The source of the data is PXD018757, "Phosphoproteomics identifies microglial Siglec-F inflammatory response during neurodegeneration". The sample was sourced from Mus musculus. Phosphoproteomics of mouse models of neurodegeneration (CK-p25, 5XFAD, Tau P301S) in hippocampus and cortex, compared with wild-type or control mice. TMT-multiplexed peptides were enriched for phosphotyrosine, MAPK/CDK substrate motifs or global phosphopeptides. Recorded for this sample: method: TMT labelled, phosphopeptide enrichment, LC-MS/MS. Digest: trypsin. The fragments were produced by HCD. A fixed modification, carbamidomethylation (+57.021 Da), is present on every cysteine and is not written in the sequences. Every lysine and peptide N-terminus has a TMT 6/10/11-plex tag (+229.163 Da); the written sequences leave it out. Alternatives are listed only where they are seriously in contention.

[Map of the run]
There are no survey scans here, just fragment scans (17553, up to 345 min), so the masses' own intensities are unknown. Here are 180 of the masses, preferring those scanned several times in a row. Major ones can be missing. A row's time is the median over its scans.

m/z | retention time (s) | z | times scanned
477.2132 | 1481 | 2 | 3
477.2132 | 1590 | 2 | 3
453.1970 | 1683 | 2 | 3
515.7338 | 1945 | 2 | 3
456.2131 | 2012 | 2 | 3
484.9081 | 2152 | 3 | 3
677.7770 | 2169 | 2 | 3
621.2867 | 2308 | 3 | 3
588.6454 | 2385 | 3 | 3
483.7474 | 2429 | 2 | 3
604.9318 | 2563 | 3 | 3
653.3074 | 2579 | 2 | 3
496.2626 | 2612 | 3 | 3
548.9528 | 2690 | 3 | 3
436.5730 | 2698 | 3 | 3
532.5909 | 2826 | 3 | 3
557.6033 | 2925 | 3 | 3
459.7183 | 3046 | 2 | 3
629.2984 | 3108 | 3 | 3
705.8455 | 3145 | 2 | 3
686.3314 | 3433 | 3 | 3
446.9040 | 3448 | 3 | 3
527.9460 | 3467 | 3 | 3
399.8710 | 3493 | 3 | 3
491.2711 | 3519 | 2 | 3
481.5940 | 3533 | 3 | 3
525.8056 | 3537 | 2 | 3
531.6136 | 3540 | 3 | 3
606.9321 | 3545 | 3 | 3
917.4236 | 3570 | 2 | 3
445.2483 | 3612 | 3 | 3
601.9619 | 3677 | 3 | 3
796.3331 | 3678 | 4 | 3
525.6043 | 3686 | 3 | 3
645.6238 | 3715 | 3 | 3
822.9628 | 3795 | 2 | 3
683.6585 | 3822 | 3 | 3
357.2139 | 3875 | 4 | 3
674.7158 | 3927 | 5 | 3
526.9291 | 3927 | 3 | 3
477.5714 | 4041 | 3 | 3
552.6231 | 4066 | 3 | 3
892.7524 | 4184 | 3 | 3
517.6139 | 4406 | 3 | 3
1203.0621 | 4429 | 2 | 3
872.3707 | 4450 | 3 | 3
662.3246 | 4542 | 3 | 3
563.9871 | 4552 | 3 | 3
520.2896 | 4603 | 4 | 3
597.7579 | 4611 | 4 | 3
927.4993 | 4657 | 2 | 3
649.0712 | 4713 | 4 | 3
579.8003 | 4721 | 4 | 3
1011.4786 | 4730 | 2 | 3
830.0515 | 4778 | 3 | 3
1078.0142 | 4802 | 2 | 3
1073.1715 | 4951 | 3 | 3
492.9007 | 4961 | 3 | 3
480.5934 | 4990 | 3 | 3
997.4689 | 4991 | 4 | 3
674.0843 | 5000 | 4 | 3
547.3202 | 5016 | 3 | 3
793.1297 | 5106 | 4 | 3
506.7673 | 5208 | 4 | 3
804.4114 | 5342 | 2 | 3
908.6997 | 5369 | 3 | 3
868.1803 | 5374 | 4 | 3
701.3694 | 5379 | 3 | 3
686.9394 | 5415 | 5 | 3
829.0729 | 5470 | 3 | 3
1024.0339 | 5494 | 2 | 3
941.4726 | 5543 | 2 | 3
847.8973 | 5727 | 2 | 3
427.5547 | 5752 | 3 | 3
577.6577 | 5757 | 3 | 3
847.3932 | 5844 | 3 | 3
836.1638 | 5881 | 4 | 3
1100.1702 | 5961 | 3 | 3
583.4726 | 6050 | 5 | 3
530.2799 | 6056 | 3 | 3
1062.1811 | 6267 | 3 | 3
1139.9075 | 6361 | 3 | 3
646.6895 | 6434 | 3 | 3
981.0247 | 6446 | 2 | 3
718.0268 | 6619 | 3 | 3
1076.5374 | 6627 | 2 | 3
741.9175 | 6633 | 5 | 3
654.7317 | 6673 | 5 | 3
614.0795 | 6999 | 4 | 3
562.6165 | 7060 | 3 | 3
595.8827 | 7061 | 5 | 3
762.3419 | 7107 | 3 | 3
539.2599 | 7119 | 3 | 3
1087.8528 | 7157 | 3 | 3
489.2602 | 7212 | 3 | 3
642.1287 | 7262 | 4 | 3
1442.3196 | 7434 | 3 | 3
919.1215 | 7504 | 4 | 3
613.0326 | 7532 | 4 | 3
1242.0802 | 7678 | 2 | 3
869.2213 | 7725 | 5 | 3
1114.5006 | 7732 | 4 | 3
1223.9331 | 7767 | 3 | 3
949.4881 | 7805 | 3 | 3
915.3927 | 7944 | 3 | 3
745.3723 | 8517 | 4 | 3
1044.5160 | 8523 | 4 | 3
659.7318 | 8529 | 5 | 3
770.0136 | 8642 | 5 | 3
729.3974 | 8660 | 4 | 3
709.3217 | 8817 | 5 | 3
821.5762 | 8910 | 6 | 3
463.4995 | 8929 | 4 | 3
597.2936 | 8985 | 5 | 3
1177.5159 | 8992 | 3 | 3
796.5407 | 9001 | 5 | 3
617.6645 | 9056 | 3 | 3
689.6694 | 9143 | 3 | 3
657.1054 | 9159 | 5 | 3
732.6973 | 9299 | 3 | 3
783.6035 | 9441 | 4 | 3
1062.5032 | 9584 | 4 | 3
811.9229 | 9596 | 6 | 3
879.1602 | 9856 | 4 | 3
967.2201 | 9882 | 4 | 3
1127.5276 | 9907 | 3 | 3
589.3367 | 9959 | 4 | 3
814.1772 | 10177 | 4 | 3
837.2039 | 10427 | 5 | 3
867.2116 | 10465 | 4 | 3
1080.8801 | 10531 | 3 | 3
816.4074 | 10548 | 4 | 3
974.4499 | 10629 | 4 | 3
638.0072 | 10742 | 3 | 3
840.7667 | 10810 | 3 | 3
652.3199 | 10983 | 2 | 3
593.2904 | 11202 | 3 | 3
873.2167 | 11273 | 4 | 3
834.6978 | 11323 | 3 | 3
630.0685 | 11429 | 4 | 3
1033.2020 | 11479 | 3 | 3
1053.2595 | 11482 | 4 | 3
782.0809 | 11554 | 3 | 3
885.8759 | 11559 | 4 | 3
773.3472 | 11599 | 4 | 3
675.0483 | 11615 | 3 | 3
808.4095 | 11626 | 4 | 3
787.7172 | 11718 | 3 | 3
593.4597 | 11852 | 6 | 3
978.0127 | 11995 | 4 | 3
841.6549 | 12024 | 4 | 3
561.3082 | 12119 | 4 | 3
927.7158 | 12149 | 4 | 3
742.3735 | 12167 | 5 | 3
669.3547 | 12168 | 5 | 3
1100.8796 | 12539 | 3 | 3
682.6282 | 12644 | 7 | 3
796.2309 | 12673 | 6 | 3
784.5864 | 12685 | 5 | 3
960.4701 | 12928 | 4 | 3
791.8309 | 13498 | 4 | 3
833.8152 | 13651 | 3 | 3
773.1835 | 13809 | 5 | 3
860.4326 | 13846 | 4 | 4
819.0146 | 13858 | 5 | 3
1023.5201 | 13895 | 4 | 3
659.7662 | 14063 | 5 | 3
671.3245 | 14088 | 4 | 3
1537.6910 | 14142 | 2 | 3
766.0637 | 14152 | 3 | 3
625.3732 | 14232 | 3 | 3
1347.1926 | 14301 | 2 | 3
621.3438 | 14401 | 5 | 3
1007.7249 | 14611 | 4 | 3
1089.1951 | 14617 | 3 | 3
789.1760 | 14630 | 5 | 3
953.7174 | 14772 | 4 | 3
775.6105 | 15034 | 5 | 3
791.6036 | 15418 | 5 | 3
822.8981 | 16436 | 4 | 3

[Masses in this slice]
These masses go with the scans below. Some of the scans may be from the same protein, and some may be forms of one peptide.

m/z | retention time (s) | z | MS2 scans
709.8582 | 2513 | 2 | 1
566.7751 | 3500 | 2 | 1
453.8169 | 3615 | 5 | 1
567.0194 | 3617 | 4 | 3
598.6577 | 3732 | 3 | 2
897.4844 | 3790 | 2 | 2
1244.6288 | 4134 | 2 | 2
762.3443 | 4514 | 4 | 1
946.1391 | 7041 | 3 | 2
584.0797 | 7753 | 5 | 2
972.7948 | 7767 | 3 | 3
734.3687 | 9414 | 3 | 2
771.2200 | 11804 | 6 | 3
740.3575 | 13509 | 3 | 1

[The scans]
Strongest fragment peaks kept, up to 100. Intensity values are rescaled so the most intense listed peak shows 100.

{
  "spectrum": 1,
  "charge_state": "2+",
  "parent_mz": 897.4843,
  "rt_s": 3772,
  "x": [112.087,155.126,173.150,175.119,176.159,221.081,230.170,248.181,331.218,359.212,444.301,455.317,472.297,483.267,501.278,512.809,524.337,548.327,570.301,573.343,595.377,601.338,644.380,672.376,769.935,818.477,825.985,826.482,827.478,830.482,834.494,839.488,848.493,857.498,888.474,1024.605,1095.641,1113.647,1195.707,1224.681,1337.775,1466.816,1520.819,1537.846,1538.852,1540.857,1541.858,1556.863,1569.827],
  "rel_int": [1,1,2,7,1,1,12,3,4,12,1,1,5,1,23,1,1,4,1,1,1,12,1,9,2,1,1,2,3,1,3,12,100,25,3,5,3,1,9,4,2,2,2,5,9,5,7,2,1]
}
Ions assigned: 175.119: y(1), 501.278: y(5), 359.212: b(1), 472.297: b(2), 601.338: b(3), 672.376: b(4), 483.267: y(5)-H2O, 570.301: y(6)-H3PO4, 1024.605: y(8)-H3PO4, 512.809: y(8)-H3PO4^2, 1095.641: y(9)-H3PO4, 548.327: y(9)-H3PO4^2, 1224.681: y(10)-H3PO4, 1337.775: y(11)-H3PO4, 1195.707: b(7)-H3PO4, 331.218: a(1), 444.301: a(2), 573.343: a(3), 644.380: a(4), 848.493: p-H3PO4^2, 888.474: p-H2O^2, 455.317: PK internal, 112.087: imm(R-NH3), 230.170: tag ion
Ranked matches:
1. EIEAPKS[Phospho]PGTAR [confident, 99%]

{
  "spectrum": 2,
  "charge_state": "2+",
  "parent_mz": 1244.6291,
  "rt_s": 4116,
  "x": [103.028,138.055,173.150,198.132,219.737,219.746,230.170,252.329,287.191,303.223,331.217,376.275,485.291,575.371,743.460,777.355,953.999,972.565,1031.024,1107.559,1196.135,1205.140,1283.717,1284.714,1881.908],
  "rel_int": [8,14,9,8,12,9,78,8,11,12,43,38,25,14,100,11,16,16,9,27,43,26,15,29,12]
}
Ions assigned: 376.275: y(1), 575.371: y(3), 743.460: y(5), 972.565: y(7), 1283.717: y(10), 331.217: b(1), 485.291: b(3), 1107.559: b(10)-H3PO4, 303.223: a(1), 230.170: tag ion
Ranked matches:
1. TPGPPSSQGS[Phospho]PVDTQPAAQK [likely, 65%]
2. TPGPPSS[Phospho]QGSPVDTQPAAQK [unlikely, 10%]
3. TPGPPS[Phospho]SQGSPVDTQPAAQK [unlikely, 10%]
The site of the modification is ambiguous.

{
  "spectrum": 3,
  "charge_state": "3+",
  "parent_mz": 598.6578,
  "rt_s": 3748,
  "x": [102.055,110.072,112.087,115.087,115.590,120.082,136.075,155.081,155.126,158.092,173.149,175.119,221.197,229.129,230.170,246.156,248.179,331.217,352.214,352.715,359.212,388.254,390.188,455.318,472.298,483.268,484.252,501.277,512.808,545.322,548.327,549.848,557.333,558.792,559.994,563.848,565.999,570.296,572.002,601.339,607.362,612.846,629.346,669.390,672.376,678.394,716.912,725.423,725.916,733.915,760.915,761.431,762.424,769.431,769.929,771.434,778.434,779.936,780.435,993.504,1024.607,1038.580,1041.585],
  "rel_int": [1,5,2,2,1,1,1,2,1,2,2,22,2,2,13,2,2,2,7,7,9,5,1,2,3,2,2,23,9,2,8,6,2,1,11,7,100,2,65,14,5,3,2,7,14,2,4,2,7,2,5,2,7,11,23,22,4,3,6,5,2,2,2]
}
Same neutral mass as scan 1, in a different charge state and at about the same time. Recurring here: that scan's b(1), b(2), b(3), b(4), y(1) and y(5).
Ions assigned: 175.119: y(1), 246.156: y(2), 501.277: y(5), 359.212: b(1), 472.298: b(2), 601.339: b(3), 672.376: b(4), 769.431: b(5), 563.848: b(6)^2, 158.092: y(1)-NH3, 229.129: y(2)-NH3, 483.268: y(5)-H2O, 484.252: y(5)-NH3, 570.296: y(6)-H3PO4, 1024.607: y(8)-H3PO4, 512.808: y(8)-H3PO4^2, 548.327: y(9)-H3PO4^2, 612.846: y(10)-H3PO4^2, 669.390: y(11)-H3PO4^2, 725.916: b(10)-H3PO4^2, 761.431: b(11)-H3PO4^2, 331.217: a(1), 565.999: p-H3PO4^3, 155.081: PG internal, 455.318: PK internal, 102.055: imm(E), 112.087: imm(R-NH3), 230.170: tag ion
Ranked matches:
1. EIEAPKS[Phospho]PGTAR [confident, 98%]

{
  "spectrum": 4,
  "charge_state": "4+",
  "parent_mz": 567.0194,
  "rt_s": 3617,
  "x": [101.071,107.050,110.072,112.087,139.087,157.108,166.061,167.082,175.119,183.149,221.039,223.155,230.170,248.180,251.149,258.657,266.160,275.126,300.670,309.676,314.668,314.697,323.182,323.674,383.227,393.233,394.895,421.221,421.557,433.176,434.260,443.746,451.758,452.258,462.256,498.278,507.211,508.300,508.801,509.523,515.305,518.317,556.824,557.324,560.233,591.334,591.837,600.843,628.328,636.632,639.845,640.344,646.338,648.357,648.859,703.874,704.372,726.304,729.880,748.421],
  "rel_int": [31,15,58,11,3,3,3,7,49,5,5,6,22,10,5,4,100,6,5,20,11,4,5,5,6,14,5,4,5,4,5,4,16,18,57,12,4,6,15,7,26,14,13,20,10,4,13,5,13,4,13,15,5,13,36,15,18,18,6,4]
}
Ions assigned: 175.119: y(1), 515.305: y(4), 314.697: y(5)^2, 383.227: y(6)^2, 451.758: y(7)^2, 508.300: y(8)^2, 556.824: y(9)^2, 393.233: b(1), 560.233: b(2), 157.108: y(1)-H2O, 498.278: y(4)-NH3, 748.421: y(6)-NH3, 591.334: y(10)-H3PO4^2, 648.357: y(11)-H3PO4^2, 462.256: b(2)-H3PO4, 646.338: b(4)-H3PO4, 726.304: b(4)-H2O, 101.071: imm(Q), 110.072: imm(H), 112.087: imm(R-NH3), 230.170: tag ion, 452.258: y(7)^2 isotope
Ranked matches:
1. YS[Phospho]PSQNS[Phospho]PIHHIPSRR [confident, 99%]

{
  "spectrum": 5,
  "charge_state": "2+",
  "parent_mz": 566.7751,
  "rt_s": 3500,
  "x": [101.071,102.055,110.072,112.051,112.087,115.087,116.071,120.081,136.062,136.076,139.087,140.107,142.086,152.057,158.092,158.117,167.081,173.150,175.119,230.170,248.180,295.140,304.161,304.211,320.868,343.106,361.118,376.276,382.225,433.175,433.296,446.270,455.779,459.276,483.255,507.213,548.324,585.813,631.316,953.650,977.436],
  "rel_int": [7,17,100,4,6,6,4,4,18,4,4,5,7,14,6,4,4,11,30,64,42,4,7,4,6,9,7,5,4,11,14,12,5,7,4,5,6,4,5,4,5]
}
Ions assigned: none
Ranked matches: none found

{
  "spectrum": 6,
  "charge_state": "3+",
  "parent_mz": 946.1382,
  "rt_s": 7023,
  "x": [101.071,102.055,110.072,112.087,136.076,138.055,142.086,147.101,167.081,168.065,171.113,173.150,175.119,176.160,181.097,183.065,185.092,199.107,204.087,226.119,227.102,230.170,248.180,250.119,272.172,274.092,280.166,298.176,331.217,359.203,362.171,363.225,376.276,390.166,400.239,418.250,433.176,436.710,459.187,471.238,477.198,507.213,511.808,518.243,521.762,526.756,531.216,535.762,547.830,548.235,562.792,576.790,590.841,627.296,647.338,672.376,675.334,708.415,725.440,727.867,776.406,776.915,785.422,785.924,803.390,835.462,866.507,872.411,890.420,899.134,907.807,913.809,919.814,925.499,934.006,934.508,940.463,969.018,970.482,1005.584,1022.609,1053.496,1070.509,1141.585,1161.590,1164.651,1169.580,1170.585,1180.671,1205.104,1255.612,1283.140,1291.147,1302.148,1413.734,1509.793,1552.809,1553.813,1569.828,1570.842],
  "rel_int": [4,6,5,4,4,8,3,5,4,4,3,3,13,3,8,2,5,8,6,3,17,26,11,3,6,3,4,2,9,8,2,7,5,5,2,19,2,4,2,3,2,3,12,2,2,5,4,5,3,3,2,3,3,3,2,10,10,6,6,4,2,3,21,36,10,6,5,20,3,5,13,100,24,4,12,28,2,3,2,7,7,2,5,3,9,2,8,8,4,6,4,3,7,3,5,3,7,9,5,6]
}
Ions assigned: 175.119: y(1), 359.203: y(3), 725.440: y(6), 363.225: y(6)^2, 1022.609: y(9), 511.808: y(9)^2, 1180.671: y(11), 590.841: y(11)^2, 672.376: y(12)^2, 1569.828: y(14), 785.422: y(14)^2, 934.006: y(17)^2, 331.217: b(1), 418.250: b(2), 675.334: b(4), 803.390: b(5), 708.415: y(6)-NH3, 1005.584: y(9)-NH3, 1552.809: y(14)-NH3, 776.915: y(14)-NH3^2, 925.499: y(17)-NH3^2, 400.239: b(2)-H2O, 872.411: b(6)-H3PO4, 1070.509: b(8)-H3PO4, 1169.580: b(9)-H3PO4, 647.338: a(4), 940.463: p-NH3^3, 280.166: PTV-H2O internal, 298.176: PTV internal, 390.166: PEY internal, 477.198: PEYS internal, 548.235: PEYSA internal, 101.071: imm(Q), 102.055: imm(E), 112.087: imm(R-NH3), 136.076: imm(Y), 230.170: tag ion, 785.924: y(14)^2 isotope, 1170.585: b(9)-H3PO4 isotope, 1553.813: y(14)-NH3 isotope, 1570.842: y(14) isotope
Ranked matches:
1. TSPCQS[Phospho]PTVPEYSAPSLPIRPSR [confident, 98%]

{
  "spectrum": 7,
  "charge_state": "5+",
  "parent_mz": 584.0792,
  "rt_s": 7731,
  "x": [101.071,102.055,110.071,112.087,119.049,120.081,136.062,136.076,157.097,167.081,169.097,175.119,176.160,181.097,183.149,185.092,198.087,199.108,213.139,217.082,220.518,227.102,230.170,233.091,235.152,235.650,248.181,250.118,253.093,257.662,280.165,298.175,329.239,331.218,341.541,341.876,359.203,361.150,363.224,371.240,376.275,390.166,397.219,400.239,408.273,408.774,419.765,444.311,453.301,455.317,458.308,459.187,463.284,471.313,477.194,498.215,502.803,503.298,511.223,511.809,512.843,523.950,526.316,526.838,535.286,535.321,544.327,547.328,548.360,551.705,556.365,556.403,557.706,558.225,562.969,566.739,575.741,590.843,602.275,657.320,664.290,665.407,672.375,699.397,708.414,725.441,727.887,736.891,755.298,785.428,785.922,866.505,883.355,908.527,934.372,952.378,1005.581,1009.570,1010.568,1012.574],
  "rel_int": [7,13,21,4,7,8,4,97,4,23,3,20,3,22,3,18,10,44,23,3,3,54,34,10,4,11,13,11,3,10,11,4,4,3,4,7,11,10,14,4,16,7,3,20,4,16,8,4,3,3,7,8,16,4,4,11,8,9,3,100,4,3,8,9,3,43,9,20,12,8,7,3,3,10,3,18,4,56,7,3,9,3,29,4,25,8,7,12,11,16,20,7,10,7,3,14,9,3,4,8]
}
Compared with scan 6, this peptide measures about 79.97 Da heavier. Recurring here: scan 6's y(1), y(3), y(6), y(6)^2, y(9)^2, y(11)^2, y(12)^2 and y(14)^2. Shifted by that mass: that scan's b(2) to 498.215, b(4) to 755.298, b(5) to 883.355.
Ions assigned: 175.119: y(1), 359.203: y(3), 725.441: y(6), 363.224: y(6)^2, 419.765: y(7)^2, 463.284: y(8)^2, 511.809: y(9)^2, 341.541: y(9)^3, 547.328: y(10)^2, 590.843: y(11)^2, 672.375: y(12)^2, 736.891: y(13)^2, 785.428: y(14)^2, 523.950: y(14)^3, 331.218: b(1), 498.215: b(2), 755.298: b(4), 883.355: b(5), 708.414: y(6)-NH3, 908.527: y(8)-NH3, 1005.581: y(9)-NH3, 502.803: y(9)-H2O^2, 503.298: y(9)-NH3^2, 727.887: y(13)-H2O^2, 400.239: b(2)-H3PO4, 657.320: b(4)-H3PO4, 952.378: b(6)-H3PO4, 157.097: PS-CO internal, 167.081: PS-H2O internal, 169.097: AP internal, 181.097: PT-H2O internal, 185.092: PS internal, 199.108: PT internal, 227.102: PE internal, 280.165: PTV-H2O internal, 298.175: PTV internal, 390.166: PEY internal, 477.194: PEYS internal, 101.071: imm(Q), 102.055: imm(E), 112.087: imm(R-NH3), 136.076: imm(Y), 230.170: tag ion, 785.922: y(14)^2 isotope
Ranked matches:
1. TS[Phospho]PCQS[Phospho]PTVPEYSAPSLPIRPSR [probable, 95%]

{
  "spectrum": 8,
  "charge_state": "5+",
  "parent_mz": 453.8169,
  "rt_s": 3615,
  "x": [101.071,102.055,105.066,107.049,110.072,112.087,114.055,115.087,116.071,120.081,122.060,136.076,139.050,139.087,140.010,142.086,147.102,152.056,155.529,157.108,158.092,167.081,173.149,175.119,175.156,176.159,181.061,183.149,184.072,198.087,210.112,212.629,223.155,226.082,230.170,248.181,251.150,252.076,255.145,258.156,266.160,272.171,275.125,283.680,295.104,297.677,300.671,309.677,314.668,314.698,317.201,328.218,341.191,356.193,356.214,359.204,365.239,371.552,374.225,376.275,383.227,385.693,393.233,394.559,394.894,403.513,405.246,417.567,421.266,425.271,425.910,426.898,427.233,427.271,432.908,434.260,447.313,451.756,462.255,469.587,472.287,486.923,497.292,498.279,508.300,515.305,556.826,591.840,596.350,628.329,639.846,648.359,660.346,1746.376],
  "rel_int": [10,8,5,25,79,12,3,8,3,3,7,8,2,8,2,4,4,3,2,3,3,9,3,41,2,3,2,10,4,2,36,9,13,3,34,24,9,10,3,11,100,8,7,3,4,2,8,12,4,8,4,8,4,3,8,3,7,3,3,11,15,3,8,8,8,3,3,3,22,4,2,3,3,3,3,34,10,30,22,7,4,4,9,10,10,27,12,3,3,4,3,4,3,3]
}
The same neutral mass as scan 4, in a different charge state and at about the same time. Shared peaks include that scan's b(1), y(1), y(4), y(5)^2, y(6)^2, y(7)^2, y(8)^2 and y(9)^2.
Ions assigned: 175.119: y(1), 515.305: y(4), 258.156: y(4)^2, 314.698: y(5)^2, 383.227: y(6)^2, 451.756: y(7)^2, 508.300: y(8)^2, 556.826: y(9)^2, 371.552: y(9)^3, 393.233: b(1), 157.108: y(1)-H2O, 158.092: y(1)-NH3, 497.292: y(4)-H2O, 498.279: y(4)-NH3, 374.225: y(6)-H2O^2, 648.359: y(11)-H3PO4^2, 462.255: b(2)-H3PO4, 365.239: a(1), 341.191: PSR internal, 101.071: imm(Q), 110.072: imm(H), 112.087: imm(R-NH3), 136.076: imm(Y), 230.170: tag ion
Ranked matches:
1. YS[Phospho]PSQNS[Phospho]PIHHIPSRR [probable, 90%]

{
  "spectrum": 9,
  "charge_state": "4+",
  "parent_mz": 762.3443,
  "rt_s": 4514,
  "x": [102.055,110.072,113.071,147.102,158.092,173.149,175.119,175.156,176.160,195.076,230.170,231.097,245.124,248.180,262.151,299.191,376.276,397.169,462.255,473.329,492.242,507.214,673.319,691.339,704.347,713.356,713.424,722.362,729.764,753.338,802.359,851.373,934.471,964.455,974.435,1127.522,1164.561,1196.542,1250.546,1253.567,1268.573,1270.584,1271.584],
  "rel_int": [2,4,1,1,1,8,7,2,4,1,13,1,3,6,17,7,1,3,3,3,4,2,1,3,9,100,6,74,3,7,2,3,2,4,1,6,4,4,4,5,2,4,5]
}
Ions assigned: none
Ranked matches: not identified

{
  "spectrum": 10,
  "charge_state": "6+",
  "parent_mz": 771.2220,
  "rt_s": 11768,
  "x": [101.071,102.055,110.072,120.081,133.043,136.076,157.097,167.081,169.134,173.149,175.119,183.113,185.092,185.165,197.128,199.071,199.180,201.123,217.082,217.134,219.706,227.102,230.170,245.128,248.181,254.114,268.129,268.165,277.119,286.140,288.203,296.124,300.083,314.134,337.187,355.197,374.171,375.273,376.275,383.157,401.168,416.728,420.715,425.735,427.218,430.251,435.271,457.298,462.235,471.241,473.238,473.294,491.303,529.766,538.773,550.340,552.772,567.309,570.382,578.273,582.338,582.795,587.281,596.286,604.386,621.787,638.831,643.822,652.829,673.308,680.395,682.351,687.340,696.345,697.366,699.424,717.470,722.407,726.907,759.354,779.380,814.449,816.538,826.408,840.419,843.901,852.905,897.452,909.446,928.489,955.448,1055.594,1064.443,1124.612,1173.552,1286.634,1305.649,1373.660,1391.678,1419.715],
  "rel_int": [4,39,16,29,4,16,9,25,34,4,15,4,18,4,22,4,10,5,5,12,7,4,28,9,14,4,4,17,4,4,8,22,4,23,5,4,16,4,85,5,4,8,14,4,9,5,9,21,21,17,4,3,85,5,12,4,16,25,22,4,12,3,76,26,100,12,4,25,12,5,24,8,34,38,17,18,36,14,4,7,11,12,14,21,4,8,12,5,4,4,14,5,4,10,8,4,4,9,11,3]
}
Ions assigned: none
Ranked matches: not identified

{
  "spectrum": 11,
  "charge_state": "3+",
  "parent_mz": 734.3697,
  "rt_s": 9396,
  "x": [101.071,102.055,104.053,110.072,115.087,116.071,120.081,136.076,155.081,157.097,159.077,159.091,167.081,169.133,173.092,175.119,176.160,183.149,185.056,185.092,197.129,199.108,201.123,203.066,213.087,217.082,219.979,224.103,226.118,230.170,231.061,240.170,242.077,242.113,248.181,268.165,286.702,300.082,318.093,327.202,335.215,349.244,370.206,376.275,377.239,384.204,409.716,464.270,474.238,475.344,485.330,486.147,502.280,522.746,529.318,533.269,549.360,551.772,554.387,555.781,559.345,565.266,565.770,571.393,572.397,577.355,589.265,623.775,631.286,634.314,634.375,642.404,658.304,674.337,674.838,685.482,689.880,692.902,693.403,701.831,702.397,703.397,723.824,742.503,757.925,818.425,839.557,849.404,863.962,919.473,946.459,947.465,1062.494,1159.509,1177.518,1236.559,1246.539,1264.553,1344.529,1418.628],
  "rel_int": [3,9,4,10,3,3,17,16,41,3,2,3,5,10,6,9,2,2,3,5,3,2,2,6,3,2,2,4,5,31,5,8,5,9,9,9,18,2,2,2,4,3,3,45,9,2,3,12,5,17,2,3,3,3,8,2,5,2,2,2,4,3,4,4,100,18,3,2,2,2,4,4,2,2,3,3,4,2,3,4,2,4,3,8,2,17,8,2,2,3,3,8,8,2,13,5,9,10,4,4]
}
Ions assigned: 376.275: y(1), 475.344: y(2), 572.397: y(3), 286.702: y(3)^2, 685.482: y(4), 742.503: y(5), 839.557: y(6), 377.239: b(1), 464.270: b(2), 577.355: b(3), 634.375: b(4), 554.387: y(3)-H2O, 559.345: b(3)-H2O, 703.397: b(5)-H3PO4, 818.425: b(6)-H3PO4, 947.465: b(7)-H3PO4, 1062.494: b(8)-H3PO4, 1177.518: b(9)-H3PO4, 1264.553: b(10)-H3PO4, 1344.529: b(10)-H2O, 1418.628: b(12)-H3PO4, 349.244: a(1), 549.360: a(3), 155.081: PG internal, 157.097: SP-CO internal, 167.081: SP-H2O internal, 169.133: PV-CO internal, 185.056: DS-H2O internal, 185.092: SP internal, 197.129: PV internal, 201.123: SI internal, 203.066: DS internal, 224.103: SPG-H2O internal, 231.061: DD internal, 242.113: SPG internal, 268.165: PGL internal, 300.082: DDS-H2O internal, 318.093: DDS internal, 102.055: imm(E), 120.081: imm(F), 230.170: tag ion
Ranked matches:
1. FSIGS[Phospho]DEDDSPGLPVK [confident, 99%]

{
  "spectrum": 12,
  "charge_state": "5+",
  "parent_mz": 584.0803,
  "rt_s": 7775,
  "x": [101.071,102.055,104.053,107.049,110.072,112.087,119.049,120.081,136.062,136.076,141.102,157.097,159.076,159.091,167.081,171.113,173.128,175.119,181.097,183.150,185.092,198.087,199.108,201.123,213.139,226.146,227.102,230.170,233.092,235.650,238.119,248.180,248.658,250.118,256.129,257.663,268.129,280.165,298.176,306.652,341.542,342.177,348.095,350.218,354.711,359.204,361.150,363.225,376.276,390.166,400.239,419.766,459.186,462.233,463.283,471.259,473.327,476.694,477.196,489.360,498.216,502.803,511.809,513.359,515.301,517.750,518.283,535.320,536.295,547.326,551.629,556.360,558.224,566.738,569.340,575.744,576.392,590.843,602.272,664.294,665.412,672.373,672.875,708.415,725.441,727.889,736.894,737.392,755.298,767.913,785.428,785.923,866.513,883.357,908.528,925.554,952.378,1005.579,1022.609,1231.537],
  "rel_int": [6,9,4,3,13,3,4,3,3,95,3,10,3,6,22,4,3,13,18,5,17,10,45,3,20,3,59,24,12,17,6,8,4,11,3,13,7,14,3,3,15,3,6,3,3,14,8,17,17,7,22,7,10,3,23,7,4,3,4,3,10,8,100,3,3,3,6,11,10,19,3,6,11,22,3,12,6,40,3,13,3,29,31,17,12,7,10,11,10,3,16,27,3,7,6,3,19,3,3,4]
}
The same precursor as scan 7. Shared peaks include that scan's y(8)^2, y(9)^2, y(9)^3, y(10)^2, y(11)^2, y(12)^2, y(13)^2 and y(14)^2.
Ions assigned: 175.119: y(1), 359.204: y(3), 515.301: y(4), 725.441: y(6), 363.225: y(6)^2, 419.766: y(7)^2, 925.554: y(8), 463.283: y(8)^2, 1022.609: y(9), 511.809: y(9)^2, 341.542: y(9)^3, 547.326: y(10)^2, 590.843: y(11)^2, 672.373: y(12)^2, 736.894: y(13)^2, 785.428: y(14)^2, 498.216: b(2), 755.298: b(4), 883.357: b(5), 342.177: y(3)-NH3, 708.415: y(6)-NH3, 354.711: y(6)-NH3^2, 908.528: y(8)-NH3, 1005.579: y(9)-NH3, 502.803: y(9)-H2O^2, 727.889: y(13)-H2O^2, 400.239: b(2)-H3PO4, 952.378: b(6)-H3PO4, 157.097: PS-CO internal, 159.076: SA internal, 167.081: PS-H2O internal, 171.113: PT-CO internal, 173.128: TV-CO internal, 181.097: PT-H2O internal, 185.092: PS internal, 199.108: PT internal, 201.123: TV internal, 227.102: PE internal, 238.119: SAP-H2O internal, 256.129: SAP internal, 280.165: PTV-H2O internal, 298.176: PTV internal, 390.166: PEY internal, 477.196: PEYS internal, 101.071: imm(Q), 102.055: imm(E), 112.087: imm(R-NH3), 136.076: imm(Y), 230.170: tag ion, 672.875: y(12)^2 isotope, 737.392: y(13)^2 isotope, 785.923: y(14)^2 isotope
Ranked matches:
1. TS[Phospho]PCQS[Phospho]PTVPEYSAPSLPIRPSR [likely, 80%]
2. T[Phospho]SPCQS[Phospho]PTVPEYSAPSLPIRPSR [unlikely, 15%]
The site of the modification is ambiguous.

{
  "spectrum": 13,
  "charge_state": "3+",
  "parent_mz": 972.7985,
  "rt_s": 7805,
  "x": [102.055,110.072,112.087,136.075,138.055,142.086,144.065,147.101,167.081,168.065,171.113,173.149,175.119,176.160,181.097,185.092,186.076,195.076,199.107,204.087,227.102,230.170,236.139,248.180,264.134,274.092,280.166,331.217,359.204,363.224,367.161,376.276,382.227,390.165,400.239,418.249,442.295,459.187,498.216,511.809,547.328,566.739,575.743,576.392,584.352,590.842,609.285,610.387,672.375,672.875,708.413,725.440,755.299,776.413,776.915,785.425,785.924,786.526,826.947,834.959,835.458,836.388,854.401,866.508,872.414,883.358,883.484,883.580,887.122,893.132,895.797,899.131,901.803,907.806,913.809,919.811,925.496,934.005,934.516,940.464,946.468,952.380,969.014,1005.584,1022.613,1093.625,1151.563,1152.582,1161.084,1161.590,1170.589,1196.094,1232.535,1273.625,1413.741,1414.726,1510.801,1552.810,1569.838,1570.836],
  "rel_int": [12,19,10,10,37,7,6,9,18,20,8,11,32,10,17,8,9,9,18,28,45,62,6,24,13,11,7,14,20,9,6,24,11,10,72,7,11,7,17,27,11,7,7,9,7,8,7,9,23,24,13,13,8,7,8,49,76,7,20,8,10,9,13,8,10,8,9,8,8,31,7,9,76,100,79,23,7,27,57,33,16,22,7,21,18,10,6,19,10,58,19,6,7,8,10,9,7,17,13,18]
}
Same neutral mass as scan 7, at another charge. The peaks in common include scan 7's y(3), y(6), y(6)^2, y(9)^2, y(10)^2, y(11)^2, y(12)^2 and y(14)^2.
Ions assigned: 175.119: y(1), 359.204: y(3), 725.440: y(6), 363.224: y(6)^2, 1022.613: y(9), 511.809: y(9)^2, 547.328: y(10)^2, 590.842: y(11)^2, 672.375: y(12)^2, 1569.838: y(14), 785.425: y(14)^2, 834.959: y(15)^2, 934.005: y(17)^2, 331.217: b(1), 498.216: b(2), 755.299: b(4), 883.358: b(5), 708.413: y(6)-NH3, 1005.584: y(9)-NH3, 1552.810: y(14)-NH3, 776.413: y(14)-H2O^2, 776.915: y(14)-NH3^2, 925.496: y(17)-NH3^2, 1161.084: y(21)-H3PO4^2, 400.239: b(2)-H3PO4, 952.380: b(6)-H3PO4, 390.165: PEY internal, 102.055: imm(E), 112.087: imm(R-NH3), 136.075: imm(Y), 230.170: tag ion, 672.875: y(12)^2 isotope, 785.924: y(14)^2 isotope, 835.458: y(15)^2 isotope, 1570.836: y(14) isotope
Ranked matches:
1. TS[Phospho]PCQS[Phospho]PTVPEYSAPSLPIRPSR [probable, 95%]

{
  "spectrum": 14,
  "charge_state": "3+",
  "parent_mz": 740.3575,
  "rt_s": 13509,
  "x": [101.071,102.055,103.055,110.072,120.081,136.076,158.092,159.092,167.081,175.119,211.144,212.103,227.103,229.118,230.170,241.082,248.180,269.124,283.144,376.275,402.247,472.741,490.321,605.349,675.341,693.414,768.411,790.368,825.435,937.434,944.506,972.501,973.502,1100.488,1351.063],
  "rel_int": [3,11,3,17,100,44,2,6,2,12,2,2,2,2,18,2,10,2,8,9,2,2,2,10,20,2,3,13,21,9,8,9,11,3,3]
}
Ions assigned: 175.119: y(1), 402.247: y(3), 675.341: y(6), 790.368: y(7), 937.434: y(8), 490.321: b(2), 605.349: b(3), 768.411: b(4), 825.435: b(5), 972.501: b(6), 158.092: y(1)-NH3, 944.506: a(6), 229.118: LD internal, 101.071: imm(Q), 102.055: imm(E), 120.081: imm(F), 136.076: imm(Y), 230.170: tag ion
Ranked matches:
1. FLDYGFFYFDGSEVQR [confident, 99%]

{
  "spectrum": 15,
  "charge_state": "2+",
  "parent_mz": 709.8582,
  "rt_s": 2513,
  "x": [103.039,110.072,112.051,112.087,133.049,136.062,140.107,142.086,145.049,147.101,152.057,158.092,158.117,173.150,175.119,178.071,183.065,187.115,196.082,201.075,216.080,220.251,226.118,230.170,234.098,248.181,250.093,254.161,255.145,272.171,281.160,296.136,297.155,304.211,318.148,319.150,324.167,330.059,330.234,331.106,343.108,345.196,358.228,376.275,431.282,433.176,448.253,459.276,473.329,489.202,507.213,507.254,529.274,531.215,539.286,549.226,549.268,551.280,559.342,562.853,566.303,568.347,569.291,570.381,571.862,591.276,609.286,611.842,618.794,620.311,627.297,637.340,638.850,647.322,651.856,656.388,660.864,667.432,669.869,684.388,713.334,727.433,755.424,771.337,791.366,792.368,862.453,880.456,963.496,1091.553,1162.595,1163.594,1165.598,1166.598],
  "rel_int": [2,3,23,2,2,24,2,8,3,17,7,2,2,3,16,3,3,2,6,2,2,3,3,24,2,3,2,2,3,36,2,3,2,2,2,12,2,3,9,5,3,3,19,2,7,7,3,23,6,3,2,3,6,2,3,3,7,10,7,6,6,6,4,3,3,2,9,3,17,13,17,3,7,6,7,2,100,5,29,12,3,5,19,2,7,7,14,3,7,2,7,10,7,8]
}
Ions assigned: 175.119: y(1), 272.171: y(2), 358.228: b(1), 459.276: b(2), 684.388: b(4), 755.424: b(5), 158.092: y(1)-NH3, 254.161: y(2)-H2O, 255.145: y(2)-NH3, 566.303: y(5)-H3PO4, 637.340: y(6)-H3PO4, 862.453: y(8)-H3PO4, 330.234: a(1), 431.282: a(2), 656.388: a(4), 727.433: a(5), 660.864: p-H3PO4^2, 297.155: PQA internal, 112.087: imm(R-NH3), 230.170: tag ion
Ranked matches:
1. QTPQAPQS[Phospho]PR [confident, 99%]

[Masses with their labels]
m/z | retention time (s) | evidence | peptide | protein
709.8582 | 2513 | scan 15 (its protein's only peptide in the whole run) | QTPQAPQS[Phospho]PR | Tpr (rests on one peptide)
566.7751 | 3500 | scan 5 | unassigned | -
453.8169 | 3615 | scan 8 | YS[Phospho]PSQNS[Phospho]PIHHIPSRR | Bclaf1
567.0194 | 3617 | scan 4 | YS[Phospho]PSQNS[Phospho]PIHHIPSRR | Bclaf1
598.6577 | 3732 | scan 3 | EIEAPKS[Phospho]PGTAR | Synj1
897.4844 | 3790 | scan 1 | EIEAPKS[Phospho]PGTAR | Synj1
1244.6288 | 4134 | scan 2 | TPGPPSSQGS[Phospho]PVDTQPAAQK (site uncertain) | Synj1
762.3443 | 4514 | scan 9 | unassigned | -
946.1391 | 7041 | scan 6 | TSPCQS[Phospho]PTVPEYSAPSLPIRPSR | Synj1
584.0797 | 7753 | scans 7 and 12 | TS[Phospho]PCQS[Phospho]PTVPEYSAPSLPIRPSR | Synj1
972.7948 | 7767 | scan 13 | TS[Phospho]PCQS[Phospho]PTVPEYSAPSLPIRPSR | Synj1
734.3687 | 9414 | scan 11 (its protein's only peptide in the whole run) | FSIGS[Phospho]DEDDSPGLPVK | Slc4a3 (rests on one peptide)
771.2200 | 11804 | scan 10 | unassigned | -
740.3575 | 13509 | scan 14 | FLDYGFFYFDGSEVQR | Synj1

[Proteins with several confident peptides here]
- Scans 1, 2, 3, 6, 7, 12, 13 and 14: 4 peptides of Synaptojanin-1 (Synj1, Q8CHC4). These scans cover residues 358-373, 1048-1070, 1075-1094 and 1154-1165 of its 1574 residues.